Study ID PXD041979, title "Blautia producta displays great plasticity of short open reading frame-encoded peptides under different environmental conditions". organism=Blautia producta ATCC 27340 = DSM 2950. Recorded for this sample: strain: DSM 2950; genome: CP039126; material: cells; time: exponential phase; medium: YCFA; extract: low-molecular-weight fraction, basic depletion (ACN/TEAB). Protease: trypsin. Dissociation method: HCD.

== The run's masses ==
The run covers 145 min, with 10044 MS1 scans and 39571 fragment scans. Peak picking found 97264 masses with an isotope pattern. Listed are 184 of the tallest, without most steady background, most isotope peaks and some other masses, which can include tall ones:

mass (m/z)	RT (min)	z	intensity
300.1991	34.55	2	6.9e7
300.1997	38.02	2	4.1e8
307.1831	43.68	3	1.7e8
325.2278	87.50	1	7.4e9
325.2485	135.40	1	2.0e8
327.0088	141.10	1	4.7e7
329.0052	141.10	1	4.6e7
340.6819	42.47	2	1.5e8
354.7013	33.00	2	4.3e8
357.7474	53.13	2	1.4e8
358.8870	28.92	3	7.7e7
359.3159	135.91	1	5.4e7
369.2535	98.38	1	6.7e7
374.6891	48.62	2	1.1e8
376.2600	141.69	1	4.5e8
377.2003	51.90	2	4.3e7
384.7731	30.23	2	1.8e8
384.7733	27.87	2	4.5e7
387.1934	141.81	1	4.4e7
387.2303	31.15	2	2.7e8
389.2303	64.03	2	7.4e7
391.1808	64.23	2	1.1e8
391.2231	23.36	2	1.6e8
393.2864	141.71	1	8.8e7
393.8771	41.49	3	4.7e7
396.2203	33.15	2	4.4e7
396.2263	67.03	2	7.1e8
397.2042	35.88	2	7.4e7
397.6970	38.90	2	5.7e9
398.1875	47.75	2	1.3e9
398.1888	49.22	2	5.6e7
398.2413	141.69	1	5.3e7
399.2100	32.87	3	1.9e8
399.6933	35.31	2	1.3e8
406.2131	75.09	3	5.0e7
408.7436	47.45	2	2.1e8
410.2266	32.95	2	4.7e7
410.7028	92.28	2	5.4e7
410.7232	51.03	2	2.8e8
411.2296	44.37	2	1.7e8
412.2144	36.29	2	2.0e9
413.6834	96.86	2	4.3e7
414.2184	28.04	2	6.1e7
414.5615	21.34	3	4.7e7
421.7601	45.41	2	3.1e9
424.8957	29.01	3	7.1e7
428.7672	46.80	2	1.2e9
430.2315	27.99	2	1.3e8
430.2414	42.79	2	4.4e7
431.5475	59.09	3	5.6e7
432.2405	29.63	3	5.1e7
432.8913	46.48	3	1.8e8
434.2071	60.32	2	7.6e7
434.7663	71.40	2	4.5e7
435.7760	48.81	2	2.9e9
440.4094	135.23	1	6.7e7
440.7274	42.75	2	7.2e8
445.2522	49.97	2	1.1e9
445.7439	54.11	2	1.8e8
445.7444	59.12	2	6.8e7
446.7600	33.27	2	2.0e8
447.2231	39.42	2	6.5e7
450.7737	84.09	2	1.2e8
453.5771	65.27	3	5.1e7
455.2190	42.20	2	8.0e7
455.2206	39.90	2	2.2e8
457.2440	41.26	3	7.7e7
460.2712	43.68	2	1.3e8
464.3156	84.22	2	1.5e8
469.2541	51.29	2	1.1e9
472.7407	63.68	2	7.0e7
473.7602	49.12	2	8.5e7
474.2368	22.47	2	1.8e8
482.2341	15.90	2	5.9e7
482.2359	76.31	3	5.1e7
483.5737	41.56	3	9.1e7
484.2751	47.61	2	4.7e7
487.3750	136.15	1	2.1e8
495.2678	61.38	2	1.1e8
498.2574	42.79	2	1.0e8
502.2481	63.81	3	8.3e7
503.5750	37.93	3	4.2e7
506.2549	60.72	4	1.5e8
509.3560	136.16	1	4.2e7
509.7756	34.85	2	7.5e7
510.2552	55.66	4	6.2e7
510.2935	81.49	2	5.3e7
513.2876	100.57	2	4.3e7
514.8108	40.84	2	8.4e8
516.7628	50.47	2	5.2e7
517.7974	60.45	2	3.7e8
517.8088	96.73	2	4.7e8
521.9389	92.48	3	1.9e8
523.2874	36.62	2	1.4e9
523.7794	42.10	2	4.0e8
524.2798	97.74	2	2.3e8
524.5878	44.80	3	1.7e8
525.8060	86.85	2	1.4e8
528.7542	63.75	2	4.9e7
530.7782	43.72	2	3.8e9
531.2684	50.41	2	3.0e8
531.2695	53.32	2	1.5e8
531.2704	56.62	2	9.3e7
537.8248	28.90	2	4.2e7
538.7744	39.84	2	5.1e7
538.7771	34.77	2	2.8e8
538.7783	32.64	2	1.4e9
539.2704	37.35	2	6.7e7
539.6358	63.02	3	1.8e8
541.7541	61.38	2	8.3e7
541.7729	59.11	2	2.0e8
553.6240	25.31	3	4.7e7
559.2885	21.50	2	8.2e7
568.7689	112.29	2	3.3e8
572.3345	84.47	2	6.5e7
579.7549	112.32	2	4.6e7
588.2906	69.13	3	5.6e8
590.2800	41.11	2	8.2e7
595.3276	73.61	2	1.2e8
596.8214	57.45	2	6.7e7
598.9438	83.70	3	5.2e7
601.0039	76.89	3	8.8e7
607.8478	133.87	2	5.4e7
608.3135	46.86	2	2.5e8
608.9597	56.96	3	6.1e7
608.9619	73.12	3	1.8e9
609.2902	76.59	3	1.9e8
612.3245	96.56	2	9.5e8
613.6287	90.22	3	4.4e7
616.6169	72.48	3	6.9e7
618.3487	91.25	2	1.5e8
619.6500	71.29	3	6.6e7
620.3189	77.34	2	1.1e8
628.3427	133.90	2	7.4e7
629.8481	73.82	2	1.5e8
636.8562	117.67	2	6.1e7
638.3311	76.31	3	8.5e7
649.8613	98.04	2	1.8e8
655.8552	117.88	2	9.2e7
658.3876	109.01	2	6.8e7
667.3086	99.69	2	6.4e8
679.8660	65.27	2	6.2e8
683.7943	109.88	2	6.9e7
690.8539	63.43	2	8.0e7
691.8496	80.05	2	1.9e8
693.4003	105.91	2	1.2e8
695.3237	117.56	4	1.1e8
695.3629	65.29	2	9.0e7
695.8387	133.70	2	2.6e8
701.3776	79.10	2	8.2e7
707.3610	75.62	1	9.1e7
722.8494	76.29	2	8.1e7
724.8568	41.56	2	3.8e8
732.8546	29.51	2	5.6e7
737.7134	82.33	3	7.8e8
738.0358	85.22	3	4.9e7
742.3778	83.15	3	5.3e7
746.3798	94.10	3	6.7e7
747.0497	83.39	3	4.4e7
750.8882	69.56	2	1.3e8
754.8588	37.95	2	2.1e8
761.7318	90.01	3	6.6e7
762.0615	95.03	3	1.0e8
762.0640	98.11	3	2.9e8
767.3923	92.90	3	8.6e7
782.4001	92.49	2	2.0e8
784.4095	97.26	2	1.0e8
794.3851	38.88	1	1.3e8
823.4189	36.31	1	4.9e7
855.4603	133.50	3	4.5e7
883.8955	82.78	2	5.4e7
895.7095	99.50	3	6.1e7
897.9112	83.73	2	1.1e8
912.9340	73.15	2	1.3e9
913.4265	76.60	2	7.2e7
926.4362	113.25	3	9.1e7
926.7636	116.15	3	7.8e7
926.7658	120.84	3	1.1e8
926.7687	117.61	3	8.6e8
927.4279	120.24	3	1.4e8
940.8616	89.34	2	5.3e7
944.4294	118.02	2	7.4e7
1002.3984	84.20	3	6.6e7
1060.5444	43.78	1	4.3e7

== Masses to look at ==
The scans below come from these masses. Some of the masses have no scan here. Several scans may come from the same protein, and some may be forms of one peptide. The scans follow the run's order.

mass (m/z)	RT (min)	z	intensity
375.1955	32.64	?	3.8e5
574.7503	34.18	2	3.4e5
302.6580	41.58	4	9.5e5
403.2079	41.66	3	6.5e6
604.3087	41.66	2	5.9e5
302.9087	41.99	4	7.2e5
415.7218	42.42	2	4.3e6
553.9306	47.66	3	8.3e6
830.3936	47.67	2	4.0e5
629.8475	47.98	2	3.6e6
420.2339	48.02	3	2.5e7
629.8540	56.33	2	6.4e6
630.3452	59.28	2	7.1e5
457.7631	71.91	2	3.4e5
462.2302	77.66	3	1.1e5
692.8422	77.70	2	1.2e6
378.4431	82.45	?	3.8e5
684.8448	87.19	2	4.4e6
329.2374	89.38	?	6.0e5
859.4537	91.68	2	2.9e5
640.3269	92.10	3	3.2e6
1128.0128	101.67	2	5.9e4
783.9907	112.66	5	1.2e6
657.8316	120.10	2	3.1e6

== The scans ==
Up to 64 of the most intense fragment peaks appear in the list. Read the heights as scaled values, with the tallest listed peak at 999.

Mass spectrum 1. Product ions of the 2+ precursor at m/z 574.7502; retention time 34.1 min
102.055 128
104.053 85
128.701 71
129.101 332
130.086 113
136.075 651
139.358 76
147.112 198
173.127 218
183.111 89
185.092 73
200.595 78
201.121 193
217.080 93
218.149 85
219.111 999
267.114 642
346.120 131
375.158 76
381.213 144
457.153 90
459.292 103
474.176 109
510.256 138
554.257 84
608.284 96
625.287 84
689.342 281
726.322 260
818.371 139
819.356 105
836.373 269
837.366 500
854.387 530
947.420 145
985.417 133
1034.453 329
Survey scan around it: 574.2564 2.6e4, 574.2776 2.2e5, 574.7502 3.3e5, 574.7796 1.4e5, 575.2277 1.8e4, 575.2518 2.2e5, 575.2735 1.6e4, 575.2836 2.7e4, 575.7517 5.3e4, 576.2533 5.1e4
Best match: YMQTDEYAK
P(correct): 0.99
Fragment matches: 147.112: y1, 218.149: y2, 381.213: y3, 510.256: y4, 625.287: y5, 726.322: y6, 854.387: y7, 985.417: y8, 129.101: y1-H2O, 130.086: y1-NH3, 201.121: y2-NH3, 836.373: y7-H2O, 837.366: y7-NH3, 267.114: a2, 217.080: int(TD), 346.120: int(TDE), 102.055: imm(E), 104.053: imm(M), 136.075: imm(Y)

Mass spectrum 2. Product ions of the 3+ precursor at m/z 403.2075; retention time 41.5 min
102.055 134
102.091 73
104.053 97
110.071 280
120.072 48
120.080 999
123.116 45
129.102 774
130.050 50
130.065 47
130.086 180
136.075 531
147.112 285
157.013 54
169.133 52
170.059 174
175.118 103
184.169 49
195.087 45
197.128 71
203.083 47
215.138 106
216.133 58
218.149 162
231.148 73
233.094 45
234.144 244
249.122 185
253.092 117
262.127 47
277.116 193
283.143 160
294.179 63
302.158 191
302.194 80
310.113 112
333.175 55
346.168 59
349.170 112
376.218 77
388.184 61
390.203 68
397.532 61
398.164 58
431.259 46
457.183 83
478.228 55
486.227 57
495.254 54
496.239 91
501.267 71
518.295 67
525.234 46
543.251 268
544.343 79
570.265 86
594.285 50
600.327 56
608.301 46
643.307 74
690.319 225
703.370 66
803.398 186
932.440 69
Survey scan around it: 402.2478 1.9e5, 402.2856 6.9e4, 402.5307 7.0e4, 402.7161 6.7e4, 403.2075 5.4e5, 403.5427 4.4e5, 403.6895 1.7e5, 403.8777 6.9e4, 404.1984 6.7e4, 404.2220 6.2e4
Best match: KFELFGHDSK
P(correct): 0.99
Fragment matches: 147.112: y1, 234.144: y2, 349.170: y3, 486.227: y4, 543.251: y5, 690.319: y6, 803.398: y7, 932.440: y8, 518.295: b4, 129.102: y1-H2O, 130.086: y1-NH3, 216.133: y2-H2O, 525.234: y5-H2O, 388.184: b3-NH3, 501.267: b4-NH3, 397.532: parent-NH3 3+, 310.113: int(GHD), 390.203: int(FEL), 457.183: int(FGHD), 102.055: imm(E), 110.071: imm(H), 120.080: imm(F)

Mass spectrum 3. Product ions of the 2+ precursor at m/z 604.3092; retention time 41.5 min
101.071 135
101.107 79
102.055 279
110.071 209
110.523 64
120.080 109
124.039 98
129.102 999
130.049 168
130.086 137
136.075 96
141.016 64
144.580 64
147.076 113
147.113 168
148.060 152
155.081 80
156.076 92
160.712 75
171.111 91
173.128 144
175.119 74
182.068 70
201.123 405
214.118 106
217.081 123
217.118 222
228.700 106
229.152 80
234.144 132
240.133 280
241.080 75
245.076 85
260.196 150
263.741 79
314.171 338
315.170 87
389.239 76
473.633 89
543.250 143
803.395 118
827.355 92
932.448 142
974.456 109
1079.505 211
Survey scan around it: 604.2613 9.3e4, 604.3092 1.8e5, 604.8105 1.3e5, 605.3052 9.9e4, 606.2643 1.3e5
The same neutral mass as scan 2, at another charge and at about the same time. The peaks in common include that scan's y1, y2, y5, y7 and y8.
Best match: KFELFGHDSK
P(correct): 0.99
Fragment matches: 147.113: y1, 234.144: y2, 543.250: y5, 803.395: y7, 932.448: y8, 1079.505: y9, 974.456: b8, 129.102: y1-H2O, 130.086: y1-NH3, 217.118: y2-NH3, 101.107: a1, 102.055: imm(E), 110.071: imm(H), 120.080: imm(F)

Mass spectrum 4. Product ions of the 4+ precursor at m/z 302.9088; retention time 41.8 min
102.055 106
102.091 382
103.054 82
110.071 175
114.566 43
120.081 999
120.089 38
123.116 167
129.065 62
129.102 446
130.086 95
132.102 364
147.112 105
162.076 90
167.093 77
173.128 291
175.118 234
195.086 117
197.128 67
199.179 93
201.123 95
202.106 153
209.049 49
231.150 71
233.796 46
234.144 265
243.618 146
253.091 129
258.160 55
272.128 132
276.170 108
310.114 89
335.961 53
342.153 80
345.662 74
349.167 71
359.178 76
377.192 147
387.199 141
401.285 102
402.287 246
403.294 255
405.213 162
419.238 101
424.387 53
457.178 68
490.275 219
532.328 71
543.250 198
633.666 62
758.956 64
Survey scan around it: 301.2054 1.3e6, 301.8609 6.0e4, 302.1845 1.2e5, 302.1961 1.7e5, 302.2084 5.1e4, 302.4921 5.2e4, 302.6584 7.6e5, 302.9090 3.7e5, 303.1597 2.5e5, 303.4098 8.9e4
Best match: KFELFGHDSK at M+1
P(correct): 0.99
Fragment matches: 147.112: y1, 234.144: y2, 349.167: y3, 243.618: y4 2+, 543.250: y5, 272.128: y5 2+, 345.662: y6 2+, 276.170: b2, 405.213: b3, 129.102: y1-H2O, 130.086: y1-NH3, 258.160: b2-H2O, 387.199: b3-H2O, 310.114: int(GHD), 342.153: int(FGH), 457.178: int(FGHD), 102.055: imm(E), 110.071: imm(H), 120.081: imm(F)

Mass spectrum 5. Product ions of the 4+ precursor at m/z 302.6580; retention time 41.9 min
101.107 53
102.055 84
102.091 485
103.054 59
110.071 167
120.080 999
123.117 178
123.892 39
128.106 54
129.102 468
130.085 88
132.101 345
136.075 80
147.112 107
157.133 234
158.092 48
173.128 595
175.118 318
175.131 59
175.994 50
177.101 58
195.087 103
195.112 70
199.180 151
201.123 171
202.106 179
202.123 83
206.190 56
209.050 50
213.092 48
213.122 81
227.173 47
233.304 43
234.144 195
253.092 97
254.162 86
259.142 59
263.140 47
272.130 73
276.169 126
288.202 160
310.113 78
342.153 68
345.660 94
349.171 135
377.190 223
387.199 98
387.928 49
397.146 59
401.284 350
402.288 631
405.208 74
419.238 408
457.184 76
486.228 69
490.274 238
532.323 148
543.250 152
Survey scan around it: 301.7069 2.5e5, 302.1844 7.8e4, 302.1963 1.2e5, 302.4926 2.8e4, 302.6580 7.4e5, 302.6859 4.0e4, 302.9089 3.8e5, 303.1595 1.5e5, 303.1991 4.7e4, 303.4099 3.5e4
The same neutral mass as scan 3, at another charge and at about the same time. Recurring here: scan 3's y1, y2 and y5.
Best match: KFELFGHDSK
P(correct): 0.99
Fragment matches: 147.112: y1, 234.144: y2, 349.171: y3, 486.228: y4, 543.250: y5, 272.130: y5 2+, 345.660: y6 2+, 276.169: b2, 405.208: b3, 129.102: y1-H2O, 130.085: y1-NH3, 259.142: b2-NH3, 387.199: b3-H2O, 101.107: a1, 310.113: int(GHD), 342.153: int(FGH), 397.146: int(GHDS), 457.184: int(FGHD), 102.055: imm(E), 110.071: imm(H), 120.080: imm(F)

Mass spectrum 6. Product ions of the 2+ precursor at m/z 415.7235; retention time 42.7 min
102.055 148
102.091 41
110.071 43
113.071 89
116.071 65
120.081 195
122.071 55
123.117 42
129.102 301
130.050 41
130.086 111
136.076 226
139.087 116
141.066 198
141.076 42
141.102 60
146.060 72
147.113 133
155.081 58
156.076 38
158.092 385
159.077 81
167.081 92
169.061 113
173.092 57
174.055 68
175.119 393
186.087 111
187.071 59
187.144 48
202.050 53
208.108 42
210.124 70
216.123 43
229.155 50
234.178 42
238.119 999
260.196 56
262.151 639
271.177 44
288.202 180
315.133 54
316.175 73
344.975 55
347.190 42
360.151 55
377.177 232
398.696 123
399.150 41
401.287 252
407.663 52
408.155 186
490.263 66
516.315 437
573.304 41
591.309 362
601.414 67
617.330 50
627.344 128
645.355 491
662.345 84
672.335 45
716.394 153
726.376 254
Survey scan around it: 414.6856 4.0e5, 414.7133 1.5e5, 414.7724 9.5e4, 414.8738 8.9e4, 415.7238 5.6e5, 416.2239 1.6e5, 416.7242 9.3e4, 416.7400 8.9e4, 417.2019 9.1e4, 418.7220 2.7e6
Best match: NAEDLIR
P(correct): 0.99
Fragment matches: 175.119: y1, 288.202: y2, 401.287: y3, 516.315: y4, 645.355: y5, 716.394: y6, 186.087: b2, 315.133: b3, 271.177: y2-NH3, 627.344: y5-H2O, 169.061: b2-NH3, 158.092: a2, 102.055: imm(E)

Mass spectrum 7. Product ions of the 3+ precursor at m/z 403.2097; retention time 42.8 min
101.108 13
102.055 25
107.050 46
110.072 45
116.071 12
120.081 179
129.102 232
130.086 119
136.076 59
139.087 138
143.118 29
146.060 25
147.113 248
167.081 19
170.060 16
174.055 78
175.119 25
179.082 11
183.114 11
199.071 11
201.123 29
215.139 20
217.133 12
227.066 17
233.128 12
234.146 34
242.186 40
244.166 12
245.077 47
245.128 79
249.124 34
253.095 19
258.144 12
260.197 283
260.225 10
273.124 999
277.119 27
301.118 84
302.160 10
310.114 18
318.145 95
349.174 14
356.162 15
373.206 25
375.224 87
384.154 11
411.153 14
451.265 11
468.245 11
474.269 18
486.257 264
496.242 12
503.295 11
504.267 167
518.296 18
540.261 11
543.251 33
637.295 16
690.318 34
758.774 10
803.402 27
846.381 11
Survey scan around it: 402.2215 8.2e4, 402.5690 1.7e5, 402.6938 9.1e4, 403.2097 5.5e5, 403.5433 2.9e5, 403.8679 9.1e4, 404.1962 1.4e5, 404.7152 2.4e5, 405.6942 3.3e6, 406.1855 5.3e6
The same neutral mass as scan 3, in a different charge state. The peaks in common include that scan's y1, y2, y5 and y7.
Best match: KFELFGHDSK
P(correct): 0.99
Fragment matches: 147.113: y1, 234.146: y2, 349.174: y3, 543.251: y5, 690.318: y6, 803.402: y7, 540.261: y9 2+, 518.296: b4, 129.102: y1-H2O, 130.086: y1-NH3, 101.108: a1, 102.055: imm(E), 110.072: imm(H), 120.081: imm(F)

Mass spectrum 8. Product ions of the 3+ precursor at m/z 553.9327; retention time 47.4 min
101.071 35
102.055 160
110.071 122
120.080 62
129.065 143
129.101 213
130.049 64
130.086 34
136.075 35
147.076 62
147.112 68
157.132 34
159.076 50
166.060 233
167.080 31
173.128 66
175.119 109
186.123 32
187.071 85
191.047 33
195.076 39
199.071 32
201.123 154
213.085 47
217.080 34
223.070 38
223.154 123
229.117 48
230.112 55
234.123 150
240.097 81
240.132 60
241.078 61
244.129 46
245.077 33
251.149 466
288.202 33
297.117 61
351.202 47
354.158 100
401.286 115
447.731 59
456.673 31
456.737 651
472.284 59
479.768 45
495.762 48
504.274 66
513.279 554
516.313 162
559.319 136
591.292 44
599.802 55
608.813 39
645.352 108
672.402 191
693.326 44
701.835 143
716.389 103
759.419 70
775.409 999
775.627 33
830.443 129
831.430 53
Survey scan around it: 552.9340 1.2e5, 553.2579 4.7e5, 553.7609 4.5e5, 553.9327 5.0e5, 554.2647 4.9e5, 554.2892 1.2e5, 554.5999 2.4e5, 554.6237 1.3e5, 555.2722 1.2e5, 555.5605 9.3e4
Compared with scan 6, the neutral mass is about 829.34 Da heavier. The peaks in common include that scan's y1, y2, y3, y4, y5 and y6.
Best match: EQGEEEKNAEDLIR
P(correct): 0.99
Fragment matches: 175.119: y1, 288.202: y2, 401.286: y3, 516.313: y4, 645.352: y5, 716.389: y6, 830.443: y7, 479.768: y8 2+, 608.813: y10 2+, 701.835: y12 2+, 599.802: y10-H2O 2+, 693.326: y12-NH3 2+, 240.097: b2-H2O, 241.078: b2-NH3, 297.117: b3-H2O, 102.055: a1, 230.112: a2, 101.071: imm(Q)

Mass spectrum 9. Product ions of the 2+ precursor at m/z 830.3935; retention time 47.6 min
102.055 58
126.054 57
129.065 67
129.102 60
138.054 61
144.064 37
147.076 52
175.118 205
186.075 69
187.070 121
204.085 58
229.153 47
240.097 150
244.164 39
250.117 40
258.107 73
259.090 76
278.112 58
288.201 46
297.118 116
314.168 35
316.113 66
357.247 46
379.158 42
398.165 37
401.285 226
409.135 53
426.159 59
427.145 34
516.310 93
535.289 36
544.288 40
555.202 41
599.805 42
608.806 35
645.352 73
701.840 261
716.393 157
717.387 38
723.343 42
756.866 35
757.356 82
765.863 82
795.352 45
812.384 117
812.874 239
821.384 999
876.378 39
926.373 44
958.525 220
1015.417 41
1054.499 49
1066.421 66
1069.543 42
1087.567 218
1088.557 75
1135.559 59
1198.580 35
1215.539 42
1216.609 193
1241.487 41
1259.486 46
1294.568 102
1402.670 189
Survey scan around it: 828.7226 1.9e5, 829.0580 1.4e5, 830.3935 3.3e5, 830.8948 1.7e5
The same neutral mass as scan 8, at another charge and at about the same time. Recurring here: scan 8's y1, y2, y3, y4, y5, y6, y10 2+ and y12 2+.
Best match: EQGEEEKNAEDLIR
P(correct): 0.99
Fragment matches: 175.118: y1, 288.201: y2, 401.285: y3, 516.310: y4, 645.352: y5, 716.393: y6, 958.525: y8, 1087.567: y9, 544.288: y9 2+, 1216.609: y10, 608.806: y10 2+, 1402.670: y12, 701.840: y12 2+, 765.863: y13 2+, 258.107: b2, 1015.417: b9, 1259.486: b11, 599.805: y10-H2O 2+, 756.866: y13-H2O 2+, 757.356: y13-NH3 2+, 240.097: b2-H2O, 297.118: b3-H2O, 426.159: b4-H2O, 427.145: b4-NH3, 555.202: b5-H2O, 926.373: b8-H2O, 1241.487: b11-H2O, 102.055: a1, 821.384: parent-H2O 2+, 187.070: int(GE), 259.090: int(EE), 316.113: int(GEE)

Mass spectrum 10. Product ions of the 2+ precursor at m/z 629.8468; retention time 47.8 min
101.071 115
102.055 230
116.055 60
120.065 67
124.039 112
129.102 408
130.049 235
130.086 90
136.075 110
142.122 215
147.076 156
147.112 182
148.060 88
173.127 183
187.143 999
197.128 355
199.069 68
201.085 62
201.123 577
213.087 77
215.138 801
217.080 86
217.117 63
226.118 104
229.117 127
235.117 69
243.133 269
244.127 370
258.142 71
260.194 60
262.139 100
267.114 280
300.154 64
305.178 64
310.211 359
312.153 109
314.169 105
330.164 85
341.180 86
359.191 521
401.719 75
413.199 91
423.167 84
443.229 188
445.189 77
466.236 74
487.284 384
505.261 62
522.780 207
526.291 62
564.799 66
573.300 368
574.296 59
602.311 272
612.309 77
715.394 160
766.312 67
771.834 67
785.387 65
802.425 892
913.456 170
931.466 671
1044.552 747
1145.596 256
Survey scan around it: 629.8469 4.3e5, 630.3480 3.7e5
Best match: ITLESIDKPDK
P(correct): 0.99
Fragment matches: 147.112: y1, 262.139: y2, 359.191: y3, 487.284: y4, 602.311: y5, 715.394: y6, 802.425: y7, 401.719: y7 2+, 931.466: y8, 466.236: y8 2+, 1044.552: y9, 522.780: y9 2+, 1145.596: y10, 573.300: y10 2+, 215.138: b2, 129.102: y1-H2O, 130.086: y1-NH3, 244.127: y2-H2O, 341.180: y3-H2O, 913.456: y8-H2O, 197.128: b2-H2O, 310.211: b3-H2O, 187.143: a2, 173.127: int(SI-CO), 199.069: int(ES-H2O), 201.123: int(SI), 213.087: int(PD), 217.080: int(ES), 229.117: int(ID), 243.133: int(LE), 312.153: int(LES-H2O), 330.164: int(LES), 445.189: int(ESID), 102.055: imm(E)

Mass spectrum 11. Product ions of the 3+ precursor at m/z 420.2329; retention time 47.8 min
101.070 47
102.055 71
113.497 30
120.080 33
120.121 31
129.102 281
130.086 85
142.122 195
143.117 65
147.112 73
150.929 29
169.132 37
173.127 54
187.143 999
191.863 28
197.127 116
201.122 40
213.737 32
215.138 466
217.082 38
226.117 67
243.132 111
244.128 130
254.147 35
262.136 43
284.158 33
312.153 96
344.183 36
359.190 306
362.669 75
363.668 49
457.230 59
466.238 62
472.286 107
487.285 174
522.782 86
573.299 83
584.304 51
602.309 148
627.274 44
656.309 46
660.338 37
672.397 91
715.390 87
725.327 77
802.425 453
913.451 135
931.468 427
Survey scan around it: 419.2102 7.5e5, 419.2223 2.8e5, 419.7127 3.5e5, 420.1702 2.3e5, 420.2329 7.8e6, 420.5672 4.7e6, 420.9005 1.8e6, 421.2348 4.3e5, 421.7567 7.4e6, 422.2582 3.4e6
The same neutral mass as scan 10, in a different charge state and at about the same time. The peaks in common include scan 10's y4, y5, y6, y7, y8, y8 2+, y9 2+ and y10 2+.
Best match: ITLESIDKPDK
P(correct): 0.99
Fragment matches: 147.112: y1, 262.136: y2, 359.190: y3, 487.285: y4, 602.309: y5, 715.390: y6, 802.425: y7, 931.468: y8, 466.238: y8 2+, 522.782: y9 2+, 573.299: y10 2+, 215.138: b2, 129.102: y1-H2O, 130.086: y1-NH3, 244.128: y2-H2O, 584.304: y5-H2O, 913.451: y8-H2O, 457.230: y8-H2O 2+, 197.127: b2-H2O, 187.143: a2, 173.127: int(SI-CO), 201.122: int(SI), 217.082: int(ES), 243.132: int(LE), 344.183: int(TLE), 102.055: imm(E)

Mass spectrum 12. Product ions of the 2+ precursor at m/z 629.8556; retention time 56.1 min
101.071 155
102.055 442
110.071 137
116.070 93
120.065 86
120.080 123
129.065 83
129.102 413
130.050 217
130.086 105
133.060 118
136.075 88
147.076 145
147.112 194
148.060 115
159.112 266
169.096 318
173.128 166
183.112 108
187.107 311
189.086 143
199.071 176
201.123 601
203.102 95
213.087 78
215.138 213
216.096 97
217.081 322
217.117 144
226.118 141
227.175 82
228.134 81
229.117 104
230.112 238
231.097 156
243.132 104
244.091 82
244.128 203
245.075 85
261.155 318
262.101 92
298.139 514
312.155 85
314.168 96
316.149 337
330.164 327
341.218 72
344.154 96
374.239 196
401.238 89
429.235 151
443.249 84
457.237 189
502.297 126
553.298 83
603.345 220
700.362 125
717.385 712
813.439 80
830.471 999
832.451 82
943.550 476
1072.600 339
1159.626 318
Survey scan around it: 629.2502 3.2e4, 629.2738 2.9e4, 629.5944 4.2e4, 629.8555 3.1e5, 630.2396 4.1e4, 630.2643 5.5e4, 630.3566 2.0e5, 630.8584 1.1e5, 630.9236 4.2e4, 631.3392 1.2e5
Best match: VSELLNTQINK
P(correct): 0.99
Fragment matches: 147.112: y1, 261.155: y2, 374.239: y3, 502.297: y4, 603.345: y5, 717.385: y6, 830.471: y7, 943.550: y8, 1072.600: y9, 1159.626: y10, 187.107: b2, 316.149: b3, 429.235: b4, 129.102: y1-H2O, 130.086: y1-NH3, 244.128: y2-NH3, 700.362: y6-NH3, 813.439: y7-NH3, 169.096: b2-H2O, 298.139: b3-H2O, 159.112: a2, 401.238: a4, 189.086: int(SE-CO), 199.071: int(SE-H2O), 215.138: int(EL-CO), 216.096: int(NT), 217.081: int(SE), 227.175: int(LL), 228.134: int(LN), 230.112: int(TQ), 243.132: int(EL), 312.155: int(SEL-H2O), 330.164: int(SEL), 341.218: int(LLN), 344.154: int(NTQ), 443.249: int(SELL), 457.237: int(LNTQ), 101.071: imm(Q), 102.055: imm(E)

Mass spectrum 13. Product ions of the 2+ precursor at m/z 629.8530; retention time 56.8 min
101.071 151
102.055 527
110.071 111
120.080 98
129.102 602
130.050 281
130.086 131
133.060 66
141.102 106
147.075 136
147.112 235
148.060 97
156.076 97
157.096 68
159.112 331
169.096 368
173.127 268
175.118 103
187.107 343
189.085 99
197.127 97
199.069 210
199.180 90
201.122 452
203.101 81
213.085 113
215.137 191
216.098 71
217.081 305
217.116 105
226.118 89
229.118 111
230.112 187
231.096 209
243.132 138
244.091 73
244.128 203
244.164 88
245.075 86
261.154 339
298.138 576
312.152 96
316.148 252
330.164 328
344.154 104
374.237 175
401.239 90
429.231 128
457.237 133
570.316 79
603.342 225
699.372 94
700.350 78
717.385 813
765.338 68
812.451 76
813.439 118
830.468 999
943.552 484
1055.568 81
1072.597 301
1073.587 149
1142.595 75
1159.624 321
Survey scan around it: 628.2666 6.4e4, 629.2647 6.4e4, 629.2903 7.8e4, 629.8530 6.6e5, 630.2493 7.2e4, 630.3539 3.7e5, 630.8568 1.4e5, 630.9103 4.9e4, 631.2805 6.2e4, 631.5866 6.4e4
Same precursor as scan 12. Shared peaks include that scan's y2, y3, y5, y6, y7, y8, y9 and y10.
Best match: VSELLNTQINK
P(correct): 0.99
Fragment matches: 147.112: y1, 261.154: y2, 374.237: y3, 603.342: y5, 717.385: y6, 830.468: y7, 943.552: y8, 1072.597: y9, 1159.624: y10, 187.107: b2, 316.148: b3, 429.231: b4, 129.102: y1-H2O, 130.086: y1-NH3, 244.128: y2-NH3, 699.372: y6-H2O, 812.451: y7-H2O, 813.439: y7-NH3, 1055.568: y9-NH3, 1142.595: y10-NH3, 169.096: b2-H2O, 298.138: b3-H2O, 159.112: a2, 401.239: a4, 189.085: int(SE-CO), 199.069: int(SE-H2O), 215.137: int(EL-CO), 216.098: int(NT), 217.081: int(SE), 230.112: int(TQ), 243.132: int(EL), 312.152: int(SEL-H2O), 330.164: int(SEL), 344.154: int(NTQ), 457.237: int(LNTQ), 101.071: imm(Q), 102.055: imm(E)

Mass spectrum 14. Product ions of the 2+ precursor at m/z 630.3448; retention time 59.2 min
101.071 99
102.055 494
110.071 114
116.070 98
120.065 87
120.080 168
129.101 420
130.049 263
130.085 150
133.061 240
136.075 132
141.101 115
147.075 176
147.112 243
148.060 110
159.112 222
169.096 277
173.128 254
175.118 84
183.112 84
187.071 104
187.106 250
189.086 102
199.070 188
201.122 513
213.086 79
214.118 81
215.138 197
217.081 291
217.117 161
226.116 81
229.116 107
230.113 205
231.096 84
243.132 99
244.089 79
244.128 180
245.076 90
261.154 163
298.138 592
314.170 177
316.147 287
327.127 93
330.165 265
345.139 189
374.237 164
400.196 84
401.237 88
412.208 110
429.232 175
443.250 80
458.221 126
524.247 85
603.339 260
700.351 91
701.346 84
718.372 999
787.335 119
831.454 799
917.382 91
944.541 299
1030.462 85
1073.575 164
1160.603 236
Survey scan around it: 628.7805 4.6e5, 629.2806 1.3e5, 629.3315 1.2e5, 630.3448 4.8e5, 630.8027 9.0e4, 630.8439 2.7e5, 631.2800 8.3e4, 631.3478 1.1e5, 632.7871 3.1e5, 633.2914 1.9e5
Compared with scan 12, the neutral mass is about 0.98 Da heavier. Shared peaks include that scan's b2, b3, b4, y1, y2, y3 and y5. Moved by the same mass: scan 12's y6 to 718.372, y7 to 831.454, y8 to 944.541, y9 to 1073.575, y10 to 1160.603.
Best match: VSELLN[+0.9840]TQINK
P(correct): 0.90
Other contenders: VSELLNTQ[+0.9840]INK - 0.05
Fragment matches for the leading candidate: 147.112: y1, 261.154: y2, 374.237: y3, 603.339: y5, 718.372: y6, 831.454: y7, 944.541: y8, 1073.575: y9, 1160.603: y10, 187.106: b2, 316.147: b3, 429.232: b4, 129.101: y1-H2O, 130.085: y1-NH3, 244.128: y2-NH3, 700.351: y6-H2O, 701.346: y6-NH3, 169.096: b2-H2O, 298.138: b3-H2O, 159.112: a2, 401.237: a4, 189.086: int(SE-CO), 199.070: int(SE-H2O), 201.122: int(LN[+0.9840]-CO), 215.138: int(EL-CO), 217.081: int(SE), 229.116: int(LN[+0.9840]), 230.113: int(TQ), 243.132: int(EL), 327.127: int(N[+0.9840]TQ-H2O), 330.165: int(SEL), 345.139: int(N[+0.9840]TQ), 443.250: int(SELL), 458.221: int(LN[+0.9840]TQ), 101.071: imm(Q), 102.055: imm(E)

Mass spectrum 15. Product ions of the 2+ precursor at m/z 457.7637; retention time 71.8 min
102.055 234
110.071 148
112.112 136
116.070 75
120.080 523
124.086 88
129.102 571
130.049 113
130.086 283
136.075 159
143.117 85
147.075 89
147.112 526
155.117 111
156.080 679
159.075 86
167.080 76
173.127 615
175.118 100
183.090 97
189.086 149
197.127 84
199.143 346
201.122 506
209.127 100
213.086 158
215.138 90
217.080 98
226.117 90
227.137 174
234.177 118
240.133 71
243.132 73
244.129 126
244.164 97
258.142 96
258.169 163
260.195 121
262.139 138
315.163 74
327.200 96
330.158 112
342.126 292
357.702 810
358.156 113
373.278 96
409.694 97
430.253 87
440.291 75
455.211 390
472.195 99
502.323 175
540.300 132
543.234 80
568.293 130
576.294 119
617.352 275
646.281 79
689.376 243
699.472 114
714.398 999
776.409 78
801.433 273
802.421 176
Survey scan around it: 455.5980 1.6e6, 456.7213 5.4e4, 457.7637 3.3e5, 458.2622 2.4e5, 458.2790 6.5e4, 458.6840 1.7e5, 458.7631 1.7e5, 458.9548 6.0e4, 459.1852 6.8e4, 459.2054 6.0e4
Best match: LSPDELLK
P(correct): 0.99
Fragment matches: 147.112: y1, 260.195: y2, 373.278: y3, 502.323: y4, 617.352: y5, 714.398: y6, 357.702: y6 2+, 801.433: y7, 201.122: b2, 129.102: y1-H2O, 130.086: y1-NH3, 173.127: a2, 342.126: int(PDE), 358.156: int(DEL), 455.211: int(PDEL), 568.293: int(PDELL), 102.055: imm(E)

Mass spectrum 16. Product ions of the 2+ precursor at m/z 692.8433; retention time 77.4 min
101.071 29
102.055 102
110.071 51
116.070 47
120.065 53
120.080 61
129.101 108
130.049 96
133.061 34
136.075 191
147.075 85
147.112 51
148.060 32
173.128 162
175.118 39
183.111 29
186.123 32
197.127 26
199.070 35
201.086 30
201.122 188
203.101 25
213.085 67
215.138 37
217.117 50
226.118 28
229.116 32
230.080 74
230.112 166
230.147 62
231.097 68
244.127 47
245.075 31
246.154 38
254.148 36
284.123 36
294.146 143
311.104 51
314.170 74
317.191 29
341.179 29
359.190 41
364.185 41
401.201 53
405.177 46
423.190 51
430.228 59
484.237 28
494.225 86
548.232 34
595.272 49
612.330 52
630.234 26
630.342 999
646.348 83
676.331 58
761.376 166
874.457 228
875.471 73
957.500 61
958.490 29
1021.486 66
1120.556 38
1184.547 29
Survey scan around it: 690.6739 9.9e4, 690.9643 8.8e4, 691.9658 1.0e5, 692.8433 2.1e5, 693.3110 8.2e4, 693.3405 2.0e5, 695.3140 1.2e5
Best match: SLYM[+15.9949]LDSELAAR
P(correct): 0.99
Fragment matches: 175.118: y1, 246.154: y2, 317.191: y3, 646.348: y6, 761.376: y7, 874.457: y8, 1021.486: y9, 1184.547: y10, 201.122: b2, 364.185: b3, 957.500: y9-CH4SO, 1120.556: y10-CH4SO, 183.111: b2-H2O, 173.128: a2, 314.170: int(ELA), 401.201: int(SELA), 102.055: imm(E), 136.075: imm(Y)

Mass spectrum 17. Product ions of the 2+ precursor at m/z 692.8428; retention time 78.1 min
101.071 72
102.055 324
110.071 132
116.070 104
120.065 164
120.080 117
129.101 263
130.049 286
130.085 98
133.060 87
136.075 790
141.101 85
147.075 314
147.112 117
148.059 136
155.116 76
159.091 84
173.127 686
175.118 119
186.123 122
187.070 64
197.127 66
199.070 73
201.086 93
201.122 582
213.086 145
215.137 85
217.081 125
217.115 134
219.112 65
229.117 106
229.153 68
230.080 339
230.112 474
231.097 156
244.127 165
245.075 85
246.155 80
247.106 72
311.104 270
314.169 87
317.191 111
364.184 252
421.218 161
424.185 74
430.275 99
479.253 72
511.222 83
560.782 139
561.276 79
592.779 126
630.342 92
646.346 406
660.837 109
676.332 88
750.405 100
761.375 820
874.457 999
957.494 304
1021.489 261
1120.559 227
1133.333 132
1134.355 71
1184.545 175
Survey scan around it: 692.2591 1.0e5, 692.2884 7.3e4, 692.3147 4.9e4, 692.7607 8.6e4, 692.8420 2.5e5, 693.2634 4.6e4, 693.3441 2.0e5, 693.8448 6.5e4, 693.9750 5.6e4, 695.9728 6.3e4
Same precursor as scan 16. The peaks in common include scan 16's y1, y2, y3, y6, y7, y8, y9 and y10.
Best match: SLYM[+15.9949]LDSELAAR
P(correct): 0.99
Fragment matches: 175.118: y1, 246.155: y2, 317.191: y3, 430.275: y4, 646.346: y6, 761.375: y7, 874.457: y8, 1021.489: y9, 1184.545: y10, 592.779: y10 2+, 201.122: b2, 364.184: b3, 511.222: b4, 957.494: y9-CH4SO, 1120.559: y10-CH4SO, 560.782: y10-CH4SO 2+, 173.127: a2, 660.837: parent-CH4SO 2+, 199.070: int(SE-H2O), 217.081: int(SE), 229.117: int(LD), 311.104: int(YM[+15.9949]), 314.169: int(ELA), 424.185: int(LYM[+15.9949]), 102.055: imm(E), 136.075: imm(Y)

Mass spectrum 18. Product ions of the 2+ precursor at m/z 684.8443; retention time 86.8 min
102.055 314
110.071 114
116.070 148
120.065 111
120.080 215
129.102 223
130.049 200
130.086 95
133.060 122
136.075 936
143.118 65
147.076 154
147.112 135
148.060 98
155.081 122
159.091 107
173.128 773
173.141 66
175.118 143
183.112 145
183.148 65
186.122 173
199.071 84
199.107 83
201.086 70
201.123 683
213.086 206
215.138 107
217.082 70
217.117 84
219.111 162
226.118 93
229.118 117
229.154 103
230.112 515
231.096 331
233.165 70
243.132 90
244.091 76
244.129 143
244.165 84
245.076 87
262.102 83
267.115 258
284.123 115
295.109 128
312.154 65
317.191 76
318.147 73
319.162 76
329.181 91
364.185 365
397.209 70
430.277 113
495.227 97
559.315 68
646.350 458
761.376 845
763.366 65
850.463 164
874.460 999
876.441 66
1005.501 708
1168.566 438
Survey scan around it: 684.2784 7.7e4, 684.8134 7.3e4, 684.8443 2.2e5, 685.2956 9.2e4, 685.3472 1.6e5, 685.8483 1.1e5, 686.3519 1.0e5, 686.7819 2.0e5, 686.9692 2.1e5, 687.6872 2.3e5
Compared with scan 17, this peptide measures about 16.00 Da lighter. Recurring here: that scan's b2, b3, y1, y3, y4, y6, y7 and y8. Moved by the same mass: that scan's b4 to 495.227, y9 to 1005.501, y10 to 1168.566.
Best match: SLYMLDSELAAR
P(correct): 0.99
Fragment matches: 175.118: y1, 317.191: y3, 430.277: y4, 559.315: y5, 646.350: y6, 761.376: y7, 874.460: y8, 1005.501: y9, 1168.566: y10, 201.123: b2, 364.185: b3, 495.227: b4, 183.112: b2-H2O, 173.128: a2, 199.071: int(SE-H2O), 215.138: int(EL-CO), 217.082: int(SE), 229.118: int(LD), 243.132: int(EL), 267.115: int(YM-CO), 295.109: int(YM), 102.055: imm(E), 136.075: imm(Y)

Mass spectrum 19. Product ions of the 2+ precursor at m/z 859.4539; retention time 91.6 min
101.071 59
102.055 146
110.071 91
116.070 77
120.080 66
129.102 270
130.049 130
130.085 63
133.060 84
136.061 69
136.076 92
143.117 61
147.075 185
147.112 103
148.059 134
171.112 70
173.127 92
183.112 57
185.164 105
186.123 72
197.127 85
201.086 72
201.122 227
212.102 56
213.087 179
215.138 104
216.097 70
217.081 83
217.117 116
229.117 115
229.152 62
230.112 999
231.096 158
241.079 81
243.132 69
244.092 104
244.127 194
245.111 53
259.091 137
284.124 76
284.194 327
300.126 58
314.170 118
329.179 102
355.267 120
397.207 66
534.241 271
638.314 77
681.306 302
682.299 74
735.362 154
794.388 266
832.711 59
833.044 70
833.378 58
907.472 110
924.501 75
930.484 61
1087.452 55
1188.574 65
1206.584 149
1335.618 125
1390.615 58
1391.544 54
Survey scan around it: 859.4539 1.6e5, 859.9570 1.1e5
Best match: LGLVEGNQIIFKEEE
P(correct): 0.99
Fragment matches: 148.059: y1, 534.241: y4, 681.306: y5, 794.388: y6, 907.472: y7, 1206.584: y10, 1335.618: y11, 171.112: b2, 284.194: b3, 924.501: b9, 130.049: y1-H2O, 259.091: y2-H2O, 1188.574: y10-H2O, 143.117: a2, 300.126: int(GNQ), 101.071: imm(Q), 102.055: imm(E), 120.080: imm(F)

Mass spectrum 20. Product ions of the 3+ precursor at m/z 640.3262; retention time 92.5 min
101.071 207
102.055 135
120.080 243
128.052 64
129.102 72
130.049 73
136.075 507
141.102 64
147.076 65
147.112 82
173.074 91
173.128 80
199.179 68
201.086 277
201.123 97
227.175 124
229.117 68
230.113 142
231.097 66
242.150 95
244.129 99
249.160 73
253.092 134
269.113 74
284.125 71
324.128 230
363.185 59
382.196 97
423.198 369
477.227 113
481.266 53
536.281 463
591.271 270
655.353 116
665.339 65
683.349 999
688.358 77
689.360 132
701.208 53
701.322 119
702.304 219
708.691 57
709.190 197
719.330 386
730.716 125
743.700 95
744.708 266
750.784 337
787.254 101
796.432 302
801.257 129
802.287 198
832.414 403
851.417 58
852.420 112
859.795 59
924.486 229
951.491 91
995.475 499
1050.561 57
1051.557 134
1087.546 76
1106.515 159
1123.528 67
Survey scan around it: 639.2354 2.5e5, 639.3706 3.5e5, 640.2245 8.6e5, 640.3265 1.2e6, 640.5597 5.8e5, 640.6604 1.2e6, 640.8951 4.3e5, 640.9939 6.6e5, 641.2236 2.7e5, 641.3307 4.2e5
Best match: DHAVLFIQYLQNNSEK
P(correct): 0.99
Fragment matches: 147.112: y1, 363.185: y3, 477.227: y4, 591.271: y5, 719.330: y6, 832.414: y7, 995.475: y8, 1123.528: y9, 253.092: b2, 324.128: b3, 423.198: b4, 536.281: b5, 683.349: b6, 796.432: b7, 924.486: b8, 1087.546: b9, 129.102: y1-H2O, 230.113: y4-H2O 2+, 701.322: y6-H2O, 702.304: y6-NH3, 1106.515: y9-NH3, 665.339: b6-H2O, 655.353: a6, 242.150: int(IQ), 101.071: imm(Q), 102.055: imm(E), 120.080: imm(F), 136.075: imm(Y)

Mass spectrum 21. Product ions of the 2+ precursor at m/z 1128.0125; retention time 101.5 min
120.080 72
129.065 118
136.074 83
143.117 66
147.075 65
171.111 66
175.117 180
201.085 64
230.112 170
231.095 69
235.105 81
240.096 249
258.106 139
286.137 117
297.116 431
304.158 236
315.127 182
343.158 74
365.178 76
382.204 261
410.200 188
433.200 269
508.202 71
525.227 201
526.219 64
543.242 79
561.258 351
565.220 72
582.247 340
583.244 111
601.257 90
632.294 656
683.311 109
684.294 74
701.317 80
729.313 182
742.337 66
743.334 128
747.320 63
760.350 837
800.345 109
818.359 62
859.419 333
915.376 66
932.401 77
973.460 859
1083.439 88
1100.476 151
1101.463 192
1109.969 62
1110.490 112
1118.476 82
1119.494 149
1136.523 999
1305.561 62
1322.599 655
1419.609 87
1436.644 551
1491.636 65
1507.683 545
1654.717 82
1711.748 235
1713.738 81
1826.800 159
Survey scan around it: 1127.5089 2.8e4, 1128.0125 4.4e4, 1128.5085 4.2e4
Best match: EQGLDGFANWYNVQAQEER at M+1
P(correct): 0.99
Fragment matches: 175.117: y1, 304.158: y2, 433.200: y3, 561.258: y4, 632.294: y5, 760.350: y6, 859.419: y7, 973.460: y8, 1136.523: y9, 1322.599: y10, 1436.644: y11, 1507.683: y12, 1826.800: y15, 258.106: b2, 315.127: b3, 747.320: b7, 818.359: b8, 932.401: b9, 1118.476: b10, 742.337: y6-H2O, 1119.494: y9-NH3, 1419.609: y11-NH3, 240.096: b2-H2O, 297.116: b3-H2O, 410.200: b4-H2O, 525.227: b5-H2O, 582.247: b6-H2O, 729.313: b7-H2O, 800.345: b8-H2O, 915.376: b9-NH3, 1100.476: b10-H2O, 1101.463: b10-NH3, 230.112: a2, 143.117: int(GL-CO), 171.111: int(GL), 286.137: int(GLD), 343.158: int(GLDG), 120.080: imm(F), 136.074: imm(Y), 743.334: y6-H2O iso1

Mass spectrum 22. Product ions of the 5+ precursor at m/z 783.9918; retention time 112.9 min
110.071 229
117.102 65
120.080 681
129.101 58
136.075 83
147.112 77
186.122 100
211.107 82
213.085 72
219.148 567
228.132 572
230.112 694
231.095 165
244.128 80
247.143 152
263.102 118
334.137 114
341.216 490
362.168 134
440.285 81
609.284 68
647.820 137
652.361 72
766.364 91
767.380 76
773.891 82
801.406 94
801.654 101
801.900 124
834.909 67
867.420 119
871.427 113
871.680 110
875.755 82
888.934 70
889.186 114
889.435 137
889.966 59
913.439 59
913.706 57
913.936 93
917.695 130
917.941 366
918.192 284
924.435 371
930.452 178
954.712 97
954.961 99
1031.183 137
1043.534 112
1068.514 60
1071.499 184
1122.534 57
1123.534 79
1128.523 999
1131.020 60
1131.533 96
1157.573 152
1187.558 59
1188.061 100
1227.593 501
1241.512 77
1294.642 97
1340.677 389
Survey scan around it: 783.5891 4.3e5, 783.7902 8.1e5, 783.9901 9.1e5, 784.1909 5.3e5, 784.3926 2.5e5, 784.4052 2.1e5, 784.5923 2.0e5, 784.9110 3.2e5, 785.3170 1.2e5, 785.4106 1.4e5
Best match: VFDAFDQPLHASLEHEHYVTGLIHNIYDAAYTVK at M+2
P(correct): 0.90
Fragment matches: 147.112: y1, 652.361: y6, 767.380: y7, 930.452: y8, 1043.534: y9, 1157.573: y10, 1294.642: y11, 647.820: y11 2+, 1031.183: y27 3+, 247.143: b2, 362.168: b3, 129.101: y1-H2O, 219.148: a2, 334.137: int(FDA), 110.071: imm(H), 120.080: imm(F), 136.075: imm(Y)

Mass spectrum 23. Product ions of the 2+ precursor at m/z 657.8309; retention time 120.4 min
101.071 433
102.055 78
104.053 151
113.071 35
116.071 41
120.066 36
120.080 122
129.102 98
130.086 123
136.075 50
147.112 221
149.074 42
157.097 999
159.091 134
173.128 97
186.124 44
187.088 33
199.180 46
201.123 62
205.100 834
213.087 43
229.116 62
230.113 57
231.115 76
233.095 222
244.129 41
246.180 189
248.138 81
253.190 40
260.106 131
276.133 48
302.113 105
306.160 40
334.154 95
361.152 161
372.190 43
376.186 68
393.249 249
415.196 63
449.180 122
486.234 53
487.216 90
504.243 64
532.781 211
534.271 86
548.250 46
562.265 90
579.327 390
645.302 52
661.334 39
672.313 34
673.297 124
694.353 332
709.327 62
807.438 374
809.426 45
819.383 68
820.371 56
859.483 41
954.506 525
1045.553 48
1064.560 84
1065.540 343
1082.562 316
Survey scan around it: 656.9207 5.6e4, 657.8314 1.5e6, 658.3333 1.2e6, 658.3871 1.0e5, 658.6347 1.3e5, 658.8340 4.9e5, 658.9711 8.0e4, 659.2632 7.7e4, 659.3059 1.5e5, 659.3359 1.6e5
Best match: TMQFLDWFVK
P(correct): 0.99
Fragment matches: 147.112: y1, 246.180: y2, 393.249: y3, 579.327: y4, 694.353: y5, 807.438: y6, 954.506: y7, 1082.562: y8, 233.095: b2, 361.152: b3, 129.102: y1-H2O, 130.086: y1-NH3, 1064.560: y8-H2O, 1065.540: y8-NH3, 532.781: y8-H2O 2+, 205.100: a2, 201.123: int(LD-CO), 229.116: int(LD), 248.138: int(QF-CO), 260.106: int(MQ), 276.133: int(QF), 302.113: int(DW), 306.160: int(WF-CO), 334.154: int(WF), 376.186: int(FLD), 415.196: int(LDW), 449.180: int(DWF), 504.243: int(QFLD), 548.250: int(DWFV), 562.265: int(FLDW), 101.071: imm(Q), 104.053: imm(M), 120.080: imm(F), 159.091: imm(W)

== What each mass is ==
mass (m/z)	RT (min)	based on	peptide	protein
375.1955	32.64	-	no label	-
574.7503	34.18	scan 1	YMQTDEYAK	Cell division protein FtsH (A0ABX6JGR6)
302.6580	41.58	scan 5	KFELFGHDSK	Ferritin (A0ABX6JB43)
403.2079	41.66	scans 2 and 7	KFELFGHDSK	Ferritin (A0ABX6JB43)
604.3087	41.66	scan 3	KFELFGHDSK	Ferritin (A0ABX6JB43)
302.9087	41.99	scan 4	KFELFGHDSK at M+1	Ferritin (A0ABX6JB43)
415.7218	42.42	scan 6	NAEDLIR	Ferritin (A0ABX6JB43)
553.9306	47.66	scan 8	EQGEEEKNAEDLIR	Ferritin (A0ABX6JB43)
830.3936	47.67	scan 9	EQGEEEKNAEDLIR	Ferritin (A0ABX6JB43)
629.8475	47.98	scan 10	ITLESIDKPDK	Ferritin (A0ABX6JB43)
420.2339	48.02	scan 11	ITLESIDKPDK	Ferritin (A0ABX6JB43)
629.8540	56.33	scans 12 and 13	VSELLNTQINK	Ferritin (A0ABX6JB43)
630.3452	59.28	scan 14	VSELLN[+0.9840]TQINK (site uncertain)	Ferritin (A0ABX6JB43)
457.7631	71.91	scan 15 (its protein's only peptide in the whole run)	LSPDELLK	Metallophosphoesterase (A0ABX6JH12) (rests on one peptide)
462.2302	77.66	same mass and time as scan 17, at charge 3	SLYM[+15.9949]LDSELAAR	Ferritin (A0ABX6JB43)
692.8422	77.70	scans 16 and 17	SLYM[+15.9949]LDSELAAR	Ferritin (A0ABX6JB43)
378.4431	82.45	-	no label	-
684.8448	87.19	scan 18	SLYMLDSELAAR	Ferritin (A0ABX6JB43)
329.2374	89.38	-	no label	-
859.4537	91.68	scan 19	LGLVEGNQIIFKEEE	Cell division protein FtsH (A0ABX6JGR6)
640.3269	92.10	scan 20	DHAVLFIQYLQNNSEK	Ferritin (A0ABX6JB43)
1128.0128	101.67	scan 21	EQGLDGFANWYNVQAQEER at M+1	Ferritin (A0ABX6JB43)
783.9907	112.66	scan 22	VFDAFDQPLHASLEHEHYVTGLIHNIYDAAYTVK at M+2	Ferritin (A0ABX6JB43)
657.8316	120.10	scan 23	TMQFLDWFVK	Ferritin (A0ABX6JB43)

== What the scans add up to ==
- Scans 1 and 19: 2 peptides of Cell division protein FtsH (GXM18_22710, A0ABX6JGR6). These scans cover residues 56-64 and 71-85 of its 85 residues.
- Scans 2, 3, 4, 5, 6, 7, 8, 9, 10, 11, 12, 13, 14, 16, 17, 18, 20, 21, 22 and 23: 10 peptides of Ferritin (GXM18_18780, A0ABX6JB43). These scans cover residues 6-16, 33-112 and 116-161 of its 170 residues.